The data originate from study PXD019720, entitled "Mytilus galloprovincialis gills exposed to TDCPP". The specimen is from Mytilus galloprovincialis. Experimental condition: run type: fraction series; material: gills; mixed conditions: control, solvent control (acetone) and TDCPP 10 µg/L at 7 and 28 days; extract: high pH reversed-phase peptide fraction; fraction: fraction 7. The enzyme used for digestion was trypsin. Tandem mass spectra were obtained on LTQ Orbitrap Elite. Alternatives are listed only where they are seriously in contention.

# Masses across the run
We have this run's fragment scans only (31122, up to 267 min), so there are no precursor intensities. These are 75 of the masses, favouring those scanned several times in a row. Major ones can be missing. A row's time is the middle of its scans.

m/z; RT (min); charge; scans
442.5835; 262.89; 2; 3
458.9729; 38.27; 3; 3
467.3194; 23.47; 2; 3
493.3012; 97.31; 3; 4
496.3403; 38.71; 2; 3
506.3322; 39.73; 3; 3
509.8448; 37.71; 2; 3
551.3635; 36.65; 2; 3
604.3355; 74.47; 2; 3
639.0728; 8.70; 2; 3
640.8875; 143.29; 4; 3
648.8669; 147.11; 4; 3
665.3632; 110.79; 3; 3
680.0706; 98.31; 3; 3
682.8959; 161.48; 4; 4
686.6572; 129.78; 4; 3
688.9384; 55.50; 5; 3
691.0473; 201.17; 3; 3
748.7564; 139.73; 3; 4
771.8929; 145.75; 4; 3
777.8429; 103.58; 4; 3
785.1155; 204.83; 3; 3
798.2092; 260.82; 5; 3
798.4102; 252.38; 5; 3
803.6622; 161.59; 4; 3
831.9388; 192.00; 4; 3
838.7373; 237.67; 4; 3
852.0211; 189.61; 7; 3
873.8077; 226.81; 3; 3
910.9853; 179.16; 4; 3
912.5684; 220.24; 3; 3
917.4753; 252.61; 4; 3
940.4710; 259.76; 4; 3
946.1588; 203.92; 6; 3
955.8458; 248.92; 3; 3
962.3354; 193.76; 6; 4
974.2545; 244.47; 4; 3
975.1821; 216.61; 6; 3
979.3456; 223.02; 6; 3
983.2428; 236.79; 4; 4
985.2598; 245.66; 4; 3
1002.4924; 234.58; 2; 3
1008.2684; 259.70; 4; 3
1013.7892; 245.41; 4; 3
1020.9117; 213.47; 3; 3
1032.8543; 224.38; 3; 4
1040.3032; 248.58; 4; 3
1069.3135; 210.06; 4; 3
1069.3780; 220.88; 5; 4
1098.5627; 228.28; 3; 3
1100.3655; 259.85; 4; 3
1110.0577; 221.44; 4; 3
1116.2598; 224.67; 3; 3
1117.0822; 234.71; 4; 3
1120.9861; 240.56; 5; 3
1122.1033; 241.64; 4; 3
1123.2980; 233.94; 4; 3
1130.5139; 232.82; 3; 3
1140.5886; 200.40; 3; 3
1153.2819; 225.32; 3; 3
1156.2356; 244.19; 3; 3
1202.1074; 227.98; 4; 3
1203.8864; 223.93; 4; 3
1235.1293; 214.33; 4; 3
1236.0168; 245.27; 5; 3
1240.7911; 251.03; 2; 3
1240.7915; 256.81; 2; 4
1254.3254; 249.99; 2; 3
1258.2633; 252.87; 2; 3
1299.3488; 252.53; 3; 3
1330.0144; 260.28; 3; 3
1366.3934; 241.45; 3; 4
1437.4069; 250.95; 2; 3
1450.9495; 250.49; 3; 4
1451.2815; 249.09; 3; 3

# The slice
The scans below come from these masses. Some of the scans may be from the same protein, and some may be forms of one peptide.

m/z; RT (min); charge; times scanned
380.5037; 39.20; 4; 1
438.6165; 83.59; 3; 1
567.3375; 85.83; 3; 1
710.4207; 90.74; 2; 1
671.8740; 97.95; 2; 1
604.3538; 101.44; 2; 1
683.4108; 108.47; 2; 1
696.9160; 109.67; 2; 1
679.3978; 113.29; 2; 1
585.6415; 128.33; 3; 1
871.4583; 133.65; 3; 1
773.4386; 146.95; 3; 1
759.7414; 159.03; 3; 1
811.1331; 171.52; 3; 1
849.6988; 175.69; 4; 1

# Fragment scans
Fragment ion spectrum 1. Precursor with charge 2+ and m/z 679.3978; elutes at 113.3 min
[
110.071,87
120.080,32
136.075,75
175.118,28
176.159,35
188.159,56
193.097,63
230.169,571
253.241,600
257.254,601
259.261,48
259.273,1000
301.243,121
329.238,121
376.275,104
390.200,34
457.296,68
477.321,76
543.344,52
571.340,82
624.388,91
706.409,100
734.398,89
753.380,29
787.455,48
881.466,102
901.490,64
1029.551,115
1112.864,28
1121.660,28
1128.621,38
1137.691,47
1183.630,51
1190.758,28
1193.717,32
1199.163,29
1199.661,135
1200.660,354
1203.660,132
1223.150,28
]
Peptide: (tmt)-VQNYFTK(tmt), near certain, 99%
From: Uncharacterized protein (MGAL_10B018132, A0A8B6GAU2)
What each peak is:
| m/z | ion |
|---|---|
| 230.169 | whole tag |
| 329.238 | b1 |
| 301.243 | a1 |
| 1029.551 | y6 |
| 376.275 | y1 |
| 881.466 | b5 |
| 706.409 | a4 |
| 624.388 | y3 |
| 734.398 | b4 |
| 571.340 | b3 |
| 477.321 | y2 |
| 136.075 | immonium Y |
| 457.296 | b2 |
| 901.490 | y5 |
| 543.344 | a3 |
| 787.455 | y4 |
| 120.080 | immonium F |

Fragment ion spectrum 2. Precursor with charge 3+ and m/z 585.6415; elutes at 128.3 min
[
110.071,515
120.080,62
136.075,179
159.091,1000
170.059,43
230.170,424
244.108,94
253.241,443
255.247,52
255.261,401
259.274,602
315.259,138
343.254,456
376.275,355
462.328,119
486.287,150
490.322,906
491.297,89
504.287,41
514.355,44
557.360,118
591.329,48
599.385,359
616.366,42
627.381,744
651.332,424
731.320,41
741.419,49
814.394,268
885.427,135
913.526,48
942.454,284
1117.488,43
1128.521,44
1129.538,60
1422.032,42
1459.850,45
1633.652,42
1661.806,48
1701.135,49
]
Peptide: (tmt)-LFHWGAYC(cam)DK(tmt), near certain, 99%
From: Aldehyde dehydrogenase (NAD+) (MGAL_10B059249, A0A8B6EPI5)
What each peak is:
| m/z | ion |
|---|---|
| 159.091 | immonium W |
| 490.322 | b2 |
| 627.381 | b3 |
| 110.071 | immonium H |
| 343.254 | b1 |
| 230.170 | whole tag |
| 651.332 | y3 |
| 599.385 | a3 |
| 376.275 | y1 |
| 942.454 | y6 |
| 814.394 | y4 |
| 136.075 | immonium Y |
| 315.259 | a1 |
| 885.427 | y5 |
| 462.328 | a2 |
| 244.108 | int. WG |
| 491.297 | y2 |
| 120.080 | immonium F |

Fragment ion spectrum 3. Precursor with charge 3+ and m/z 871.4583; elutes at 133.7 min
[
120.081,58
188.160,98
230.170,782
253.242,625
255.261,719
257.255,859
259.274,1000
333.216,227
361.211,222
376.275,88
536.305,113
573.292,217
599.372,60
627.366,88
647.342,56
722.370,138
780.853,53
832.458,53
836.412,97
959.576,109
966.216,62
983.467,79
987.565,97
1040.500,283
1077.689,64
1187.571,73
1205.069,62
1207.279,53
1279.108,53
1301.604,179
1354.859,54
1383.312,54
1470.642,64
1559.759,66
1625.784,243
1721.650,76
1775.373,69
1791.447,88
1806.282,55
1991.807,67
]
Peptide: (tmt)-MPDGK(tmt)PLNNFGFNGEC(cam)K(tmt), near certain, 99%
From: Inorganic pyrophosphatase (MGAL_10B029702, A0A8B6HD25)
What each peak is:
| m/z | ion |
|---|---|
| 230.170 | whole tag |
| 1040.500 | y7 |
| 1625.784 | y12 |
| 333.216 | a1 |
| 361.211 | b1 |
| 573.292 | b3 |
| 1301.604 | y9 |
| 722.370 | y4 |
| 536.305 | y2 |
| 959.576 | a5 |
| 836.412 | y5 |
| 987.565 | b5 |
| 376.275 | y1 |
| 627.366 | int. PDGK(tmt) |
| 983.467 | y6 |
| 1187.571 | y8 |
| 120.081 | immonium F |
| 647.342 | y3-H2O |

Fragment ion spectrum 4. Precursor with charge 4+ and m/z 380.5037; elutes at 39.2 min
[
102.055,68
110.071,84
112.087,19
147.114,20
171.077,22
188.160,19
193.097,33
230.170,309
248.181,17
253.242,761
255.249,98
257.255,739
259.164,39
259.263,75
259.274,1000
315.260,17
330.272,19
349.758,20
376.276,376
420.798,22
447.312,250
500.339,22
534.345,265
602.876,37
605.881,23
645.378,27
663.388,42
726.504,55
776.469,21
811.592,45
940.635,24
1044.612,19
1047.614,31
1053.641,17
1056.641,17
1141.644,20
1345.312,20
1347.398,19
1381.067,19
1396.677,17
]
Peptide: (tmt)-K(tmt)RLESAK(tmt), near certain, 98%
From: Uncharacterized protein (MGAL_10B018132, A0A8B6GAU2)
What each peak is:
| m/z | ion |
|---|---|
| 376.276 | y1 |
| 230.170 | whole tag |
| 534.345 | y3 |
| 447.312 | y2 |
| 102.055 | immonium E |
| 726.504 | b2-NH3 |
| 663.388 | y4 |
| 259.164 | y3-NH3^2 |
| 645.378 | y4-H2O |
| 776.469 | y5 |
| 112.087 | immonium R-NH3 |

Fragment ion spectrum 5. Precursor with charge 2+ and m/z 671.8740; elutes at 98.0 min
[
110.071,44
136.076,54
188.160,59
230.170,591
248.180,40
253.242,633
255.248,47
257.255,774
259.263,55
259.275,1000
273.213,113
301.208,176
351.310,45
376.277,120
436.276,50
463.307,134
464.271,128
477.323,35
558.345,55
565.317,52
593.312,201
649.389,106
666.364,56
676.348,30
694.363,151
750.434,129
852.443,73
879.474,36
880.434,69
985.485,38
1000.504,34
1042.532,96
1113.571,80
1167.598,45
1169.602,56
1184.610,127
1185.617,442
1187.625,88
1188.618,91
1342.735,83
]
Peptide: (tmt)-AYETWSK(tmt), near certain, 99%
From: Aldehyde dehydrogenase (NAD+) (MGAL_10B059249, A0A8B6EPI5)
What each peak is:
| m/z | ion |
|---|---|
| 230.170 | whole tag |
| 593.312 | b3 |
| 301.208 | b1 |
| 694.363 | b4 |
| 463.307 | y2 |
| 750.434 | y4 |
| 464.271 | b2 |
| 376.277 | y1 |
| 273.213 | a1 |
| 649.389 | y3 |
| 1042.532 | y6 |
| 1342.735 | precursor |
| 852.443 | a5 |
| 880.434 | b5 |
| 666.364 | a4 |
| 136.076 | immonium Y |
| 565.317 | a3 |
| 436.276 | a2 |
| 879.474 | y5 |
| 676.348 | b4-H2O |

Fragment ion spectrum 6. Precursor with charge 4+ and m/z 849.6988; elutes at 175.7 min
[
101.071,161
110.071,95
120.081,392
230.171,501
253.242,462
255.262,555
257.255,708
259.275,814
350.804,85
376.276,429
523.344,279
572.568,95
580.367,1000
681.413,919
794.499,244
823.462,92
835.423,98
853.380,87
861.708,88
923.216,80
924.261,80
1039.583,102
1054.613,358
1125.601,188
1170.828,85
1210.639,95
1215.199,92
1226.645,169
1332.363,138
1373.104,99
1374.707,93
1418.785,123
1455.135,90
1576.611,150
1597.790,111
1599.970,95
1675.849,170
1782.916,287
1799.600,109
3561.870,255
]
Peptide: (tmt)-GSWK(tmt)HPEGDDTLLQFTSDELTGFK(tmt), very likely, 90%
From: Alpha-galactosidase (MGAL_10B030164, A0A8B6FIB0)
What each peak is:
| m/z | ion |
|---|---|
| 580.367 | y3 |
| 681.413 | y4 |
| 230.171 | whole tag |
| 376.276 | y1 |
| 120.081 | immonium F |
| 1054.613 | b5 |
| 523.344 | y2 |
| 794.499 | y5 |
| 1125.601 | y8 |
| 1226.645 | y9 |
| 101.071 | immonium Q |
| 110.071 | immonium H |

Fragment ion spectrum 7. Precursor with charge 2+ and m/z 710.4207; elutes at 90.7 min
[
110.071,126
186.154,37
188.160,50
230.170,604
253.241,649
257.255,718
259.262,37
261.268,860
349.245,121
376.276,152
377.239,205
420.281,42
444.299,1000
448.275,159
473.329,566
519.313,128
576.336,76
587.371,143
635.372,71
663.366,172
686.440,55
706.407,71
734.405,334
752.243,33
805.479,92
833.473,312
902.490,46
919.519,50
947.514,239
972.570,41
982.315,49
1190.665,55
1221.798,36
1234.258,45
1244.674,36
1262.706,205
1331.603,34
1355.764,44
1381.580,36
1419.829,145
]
Peptide: (tmt)-FAAGSAVNPK(tmt), near certain, 99%
From: Uncharacterized protein (MGAL_10B060094, A0A8B6D5S7)
What each peak is:
| m/z | ion |
|---|---|
| 230.170 | whole tag |
| 473.329 | y2 |
| 734.405 | b6 |
| 833.473 | b7 |
| 947.514 | b8 |
| 377.239 | b1 |
| 663.366 | b5 |
| 448.275 | b2 |
| 376.276 | y1 |
| 1419.829 | precursor |
| 587.371 | y3 |
| 519.313 | b3 |
| 349.245 | a1 |
| 805.479 | a7 |
| 576.336 | b4 |
| 706.407 | a6 |
| 635.372 | a5 |
| 686.440 | y4 |
| 919.519 | a8 |
| 420.281 | a2 |
| 972.570 | y8 |

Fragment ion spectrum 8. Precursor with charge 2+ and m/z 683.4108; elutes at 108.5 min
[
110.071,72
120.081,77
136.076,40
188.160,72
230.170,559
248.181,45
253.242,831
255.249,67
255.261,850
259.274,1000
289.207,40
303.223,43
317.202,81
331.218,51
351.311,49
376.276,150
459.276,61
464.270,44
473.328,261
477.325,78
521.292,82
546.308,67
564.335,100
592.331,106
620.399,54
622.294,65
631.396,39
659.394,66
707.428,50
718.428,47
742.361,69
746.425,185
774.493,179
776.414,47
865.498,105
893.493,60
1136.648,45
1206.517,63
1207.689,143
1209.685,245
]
Peptide: (tmt)-TQSLSFPK(tmt), near certain, 99%
From: Uncharacterized protein (MGAL_10B001231, A0A8B6GDL8)
What each peak is:
| m/z | ion |
|---|---|
| 230.170 | whole tag |
| 473.328 | y2 |
| 746.425 | b5 |
| 376.276 | y1 |
| 865.498 | a6 |
| 120.081 | immonium F |
| 546.308 | b3 |
| 659.394 | b4 |
| 459.276 | b2 |
| 893.493 | b6 |
| 620.399 | y3 |
| 331.218 | b1 |
| 707.428 | y4 |
| 718.428 | a5 |
| 303.223 | a1 |
| 631.396 | a4 |

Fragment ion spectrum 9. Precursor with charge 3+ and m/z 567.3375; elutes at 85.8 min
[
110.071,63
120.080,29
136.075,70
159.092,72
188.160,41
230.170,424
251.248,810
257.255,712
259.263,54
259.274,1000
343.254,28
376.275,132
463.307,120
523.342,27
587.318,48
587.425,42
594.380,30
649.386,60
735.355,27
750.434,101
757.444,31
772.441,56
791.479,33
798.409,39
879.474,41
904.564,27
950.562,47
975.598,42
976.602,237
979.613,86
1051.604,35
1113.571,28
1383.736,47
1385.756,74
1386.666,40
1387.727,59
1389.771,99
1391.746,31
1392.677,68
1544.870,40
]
Compared with scan 5, the neutral mass is about 357.26 Da heavier. The peaks in common include scan 5's y1, y2, y3, y4 and y5. Moved by the same mass: that scan's b3 to 950.562 (b4 here), b4 to 1051.604 (b5 here).
Peptide: (tmt)-K(tmt)AYETWSK(tmt), very likely, 90%
From: Aldehyde dehydrogenase (NAD+) (MGAL_10B059249, A0A8B6EPI5)
What each peak is:
| m/z | ion |
|---|---|
| 230.170 | whole tag |
| 376.275 | y1 |
| 463.307 | y2 |
| 750.434 | y4 |
| 159.092 | immonium W |
| 136.075 | immonium Y |
| 649.386 | y3 |
| 950.562 | b4 |
| 587.425 | b1 |
| 879.474 | y5 |
| 1051.604 | b5 |
| 1113.571 | y7 |

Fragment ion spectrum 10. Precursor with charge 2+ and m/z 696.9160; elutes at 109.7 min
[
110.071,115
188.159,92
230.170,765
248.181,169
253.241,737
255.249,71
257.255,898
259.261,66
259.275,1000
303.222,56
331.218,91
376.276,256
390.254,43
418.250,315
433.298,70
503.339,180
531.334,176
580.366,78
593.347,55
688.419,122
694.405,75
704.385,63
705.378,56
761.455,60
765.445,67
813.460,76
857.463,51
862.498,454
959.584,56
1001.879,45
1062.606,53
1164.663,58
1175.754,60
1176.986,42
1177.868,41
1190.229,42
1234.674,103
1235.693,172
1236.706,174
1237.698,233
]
Peptide: (tmt)-TSLPANFGK(tmt), near certain, 99%
From: Uncharacterized protein (MGAL_10B060094, A0A8B6D5S7)
What each peak is:
| m/z | ion |
|---|---|
| 230.170 | whole tag |
| 862.498 | y6 |
| 418.250 | b2 |
| 376.276 | y1 |
| 503.339 | a3 |
| 531.334 | b3 |
| 331.218 | b1 |
| 580.366 | y3 |
| 813.460 | b6 |
| 694.405 | y4 |
| 433.298 | y2 |
| 765.445 | y5 |
| 303.222 | a1 |
| 1062.606 | y8 |
| 390.254 | a2 |

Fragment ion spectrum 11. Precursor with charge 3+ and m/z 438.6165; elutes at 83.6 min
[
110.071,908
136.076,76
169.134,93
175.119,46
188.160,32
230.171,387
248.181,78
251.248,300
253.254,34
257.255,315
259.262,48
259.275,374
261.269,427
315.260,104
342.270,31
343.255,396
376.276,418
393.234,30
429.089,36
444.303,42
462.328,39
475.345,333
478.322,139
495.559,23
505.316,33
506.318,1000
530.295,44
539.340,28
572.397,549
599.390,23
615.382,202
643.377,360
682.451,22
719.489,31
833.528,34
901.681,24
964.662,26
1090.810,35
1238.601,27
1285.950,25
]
Peptide: (tmt)-IYHVPVK(tmt), near certain, 98%
From: Lysophospholipase III (MGAL_10B029264, A0A8B6G877)
What each peak is:
| m/z | ion |
|---|---|
| 506.318 | b2 |
| 110.071 | immonium H |
| 572.397 | y3 |
| 376.276 | y1 |
| 343.255 | b1 |
| 230.171 | whole tag |
| 643.377 | b3 |
| 475.345 | y2 |
| 615.382 | a3 |
| 478.322 | a2 |
| 315.260 | a1 |
| 136.076 | immonium Y |

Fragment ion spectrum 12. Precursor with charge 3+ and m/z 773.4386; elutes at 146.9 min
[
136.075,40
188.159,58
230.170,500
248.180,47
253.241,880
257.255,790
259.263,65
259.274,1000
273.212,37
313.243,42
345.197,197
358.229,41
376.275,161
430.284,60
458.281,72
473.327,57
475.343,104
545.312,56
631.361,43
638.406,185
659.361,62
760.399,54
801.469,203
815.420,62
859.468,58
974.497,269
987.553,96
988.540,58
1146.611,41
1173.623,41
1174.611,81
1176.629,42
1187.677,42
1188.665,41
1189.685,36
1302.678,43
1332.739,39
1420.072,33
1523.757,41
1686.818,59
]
Peptide: (tmt)-DISNTVDK(tmt)WYYVK(tmt), near certain, 99%
From: Inorganic pyrophosphatase (MGAL_10B029702, A0A8B6HD25)
What each peak is:
| m/z | ion |
|---|---|
| 230.170 | whole tag |
| 974.497 | b7 |
| 801.469 | y4 |
| 345.197 | b1 |
| 638.406 | y3 |
| 376.275 | y1 |
| 475.343 | y2 |
| 987.553 | y5 |
| 458.281 | b2 |
| 659.361 | b4 |
| 430.284 | a2 |
| 859.468 | b6 |
| 545.312 | b3 |
| 760.399 | b5 |
| 631.361 | a4 |
| 136.075 | immonium Y |

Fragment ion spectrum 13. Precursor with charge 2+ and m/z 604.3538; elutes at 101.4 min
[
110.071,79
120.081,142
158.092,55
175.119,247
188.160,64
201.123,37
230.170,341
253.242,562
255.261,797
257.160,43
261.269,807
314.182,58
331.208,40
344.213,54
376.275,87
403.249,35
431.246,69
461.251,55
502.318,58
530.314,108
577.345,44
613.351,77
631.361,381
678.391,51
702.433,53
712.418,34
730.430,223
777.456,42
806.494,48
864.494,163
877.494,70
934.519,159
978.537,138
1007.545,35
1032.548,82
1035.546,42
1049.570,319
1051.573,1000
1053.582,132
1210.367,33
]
Peptide: (tmt)-NSVTVFGVR, near certain, 99%
From: Alpha-galactosidase (MGAL_10B030164, A0A8B6FIB0)
What each peak is:
| m/z | ion |
|---|---|
| 631.361 | b4 |
| 230.170 | whole tag |
| 175.119 | y1 |
| 730.430 | b5 |
| 864.494 | y8 |
| 934.519 | b7 |
| 120.081 | immonium F |
| 530.314 | b3 |
| 613.351 | b4-H2O |
| 877.494 | b6 |
| 431.246 | b2 |
| 502.318 | a3 |
| 314.182 | y3-NH3 |
| 158.092 | y1-NH3 |
| 461.251 | y4-NH3 |
| 344.213 | b1 |
| 702.433 | a5 |
| 678.391 | y6 |
| 577.345 | y5 |
| 257.160 | y2-NH3 |
| 777.456 | y7 |
| 331.208 | y3 |
| 403.249 | a2 |
| 712.418 | b5-H2O |

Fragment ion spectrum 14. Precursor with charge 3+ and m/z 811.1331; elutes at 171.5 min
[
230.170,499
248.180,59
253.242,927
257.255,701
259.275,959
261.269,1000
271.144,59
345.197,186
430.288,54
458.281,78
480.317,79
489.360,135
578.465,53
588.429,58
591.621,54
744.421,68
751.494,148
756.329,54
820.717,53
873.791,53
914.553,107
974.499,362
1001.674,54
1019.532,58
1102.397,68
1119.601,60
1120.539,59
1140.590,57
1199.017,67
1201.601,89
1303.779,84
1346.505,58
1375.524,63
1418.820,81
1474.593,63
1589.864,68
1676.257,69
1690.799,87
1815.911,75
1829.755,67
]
Compared with scan 12, this peptide measures about 113.08 Da heavier. Recurring here: scan 12's b1, b2 and b7. Moved by the same mass: scan 12's y1 to 489.360 (y2 here), y2 to 588.429 (y3 here), y3 to 751.494 (y4 here), y4 to 914.553 (y5 here).
Peptide: (tmt)-DISNTVDK(tmt)WYYVK(tmt)L, near certain, 99%
From: Inorganic pyrophosphatase (MGAL_10B029702, A0A8B6HD25)
What each peak is:
| m/z | ion |
|---|---|
| 230.170 | whole tag |
| 974.499 | b7 |
| 345.197 | b1 |
| 751.494 | y4 |
| 489.360 | y2 |
| 914.553 | y5 |
| 458.281 | b2 |
| 588.429 | y3 |
| 430.288 | a2 |

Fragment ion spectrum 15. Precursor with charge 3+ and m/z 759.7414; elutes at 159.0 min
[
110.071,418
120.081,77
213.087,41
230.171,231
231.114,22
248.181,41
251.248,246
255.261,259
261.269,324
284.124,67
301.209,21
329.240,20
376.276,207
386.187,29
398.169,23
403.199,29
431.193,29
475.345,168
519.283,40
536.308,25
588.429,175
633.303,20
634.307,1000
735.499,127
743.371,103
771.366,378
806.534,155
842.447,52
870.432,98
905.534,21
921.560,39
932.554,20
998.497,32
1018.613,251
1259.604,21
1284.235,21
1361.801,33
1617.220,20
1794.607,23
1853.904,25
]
Peptide: (tmt)-ASMDHVQFNPDAFLVK(tmt), near certain, 99%
From: Uncharacterized protein (MGAL_10B001231, A0A8B6GDL8)
What each peak is:
| m/z | ion |
|---|---|
| 634.307 | b4 |
| 110.071 | immonium H |
| 771.366 | b5 |
| 1018.613 | y7 |
| 230.171 | whole tag |
| 376.276 | y1 |
| 588.429 | y3 |
| 475.345 | y2 |
| 806.534 | y5 |
| 735.499 | y4 |
| 743.371 | a5 |
| 870.432 | b6 |
| 120.081 | immonium F |
| 284.124 | int. PDA |
| 213.087 | int. PD |
| 519.283 | b3 |
| 921.560 | y6 |
| 998.497 | b7 |
| 386.187 | b5^2 |
| 431.193 | int. PDAF |
| 398.169 | int. NPDA |
| 301.209 | b1 |
| 1259.604 | b9 |

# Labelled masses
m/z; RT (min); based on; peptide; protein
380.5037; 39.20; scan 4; (tmt)-K(tmt)RLESAK(tmt); Uncharacterized protein (A0A8B6GAU2)
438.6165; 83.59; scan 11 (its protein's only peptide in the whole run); (tmt)-IYHVPVK(tmt); Lysophospholipase III (A0A8B6G877) (rests on one peptide)
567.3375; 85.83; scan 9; (tmt)-K(tmt)AYETWSK(tmt); Aldehyde dehydrogenase (NAD+) (A0A8B6EPI5)
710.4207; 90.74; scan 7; (tmt)-FAAGSAVNPK(tmt); Uncharacterized protein (A0A8B6D5S7)
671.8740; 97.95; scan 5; (tmt)-AYETWSK(tmt); Aldehyde dehydrogenase (NAD+) (A0A8B6EPI5)
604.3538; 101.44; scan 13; (tmt)-NSVTVFGVR; Alpha-galactosidase (A0A8B6FIB0)
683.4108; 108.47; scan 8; (tmt)-TQSLSFPK(tmt); Uncharacterized protein (A0A8B6GDL8)
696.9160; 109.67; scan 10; (tmt)-TSLPANFGK(tmt); Uncharacterized protein (A0A8B6D5S7)
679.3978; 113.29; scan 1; (tmt)-VQNYFTK(tmt); Uncharacterized protein (A0A8B6GAU2)
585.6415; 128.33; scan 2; (tmt)-LFHWGAYC(cam)DK(tmt); Aldehyde dehydrogenase (NAD+) (A0A8B6EPI5)
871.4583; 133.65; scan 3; (tmt)-MPDGK(tmt)PLNNFGFNGEC(cam)K(tmt); Inorganic pyrophosphatase (A0A8B6HD25)
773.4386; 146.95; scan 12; (tmt)-DISNTVDK(tmt)WYYVK(tmt); Inorganic pyrophosphatase (A0A8B6HD25)
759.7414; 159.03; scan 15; (tmt)-ASMDHVQFNPDAFLVK(tmt); Uncharacterized protein (A0A8B6GDL8)
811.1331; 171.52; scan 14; (tmt)-DISNTVDK(tmt)WYYVK(tmt)L; Inorganic pyrophosphatase (A0A8B6HD25)
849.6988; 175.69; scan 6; (tmt)-GSWK(tmt)HPEGDDTLLQFTSDELTGFK(tmt); Alpha-galactosidase (A0A8B6FIB0)

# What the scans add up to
- Scans 1 and 4: 2 peptides of Uncharacterized protein (MGAL_10B018132, A0A8B6GAU2). These scans cover residues 128-134 and 282-288 of its 457 residues.
- Scans 2, 5 and 9: 3 peptides of Aldehyde dehydrogenase (NAD+) (MGAL_10B059249, A0A8B6EPI5). These scans cover residues 92-99 and 649-658 of its 825 residues.
- Scans 3, 12 and 14: 3 peptides of Inorganic pyrophosphatase (MGAL_10B029702, A0A8B6HD25). These scans cover residues 244-260 and 323-336 of its 336 residues.
- Scans 6 and 13: 2 peptides of Alpha-galactosidase (MGAL_10B030164, A0A8B6FIB0). These scans cover residues 32-55 and 86-94 of its 595 residues.
- Scans 7 and 10: 2 peptides of Uncharacterized protein (MGAL_10B060094, A0A8B6D5S7). These scans cover residues 57-66 and 95-103 of its 432 residues.
- Scans 8 and 15: 2 peptides of Uncharacterized protein (MGAL_10B001231, A0A8B6GDL8). These scans cover residues 240-247 and 320-335 of its 356 residues.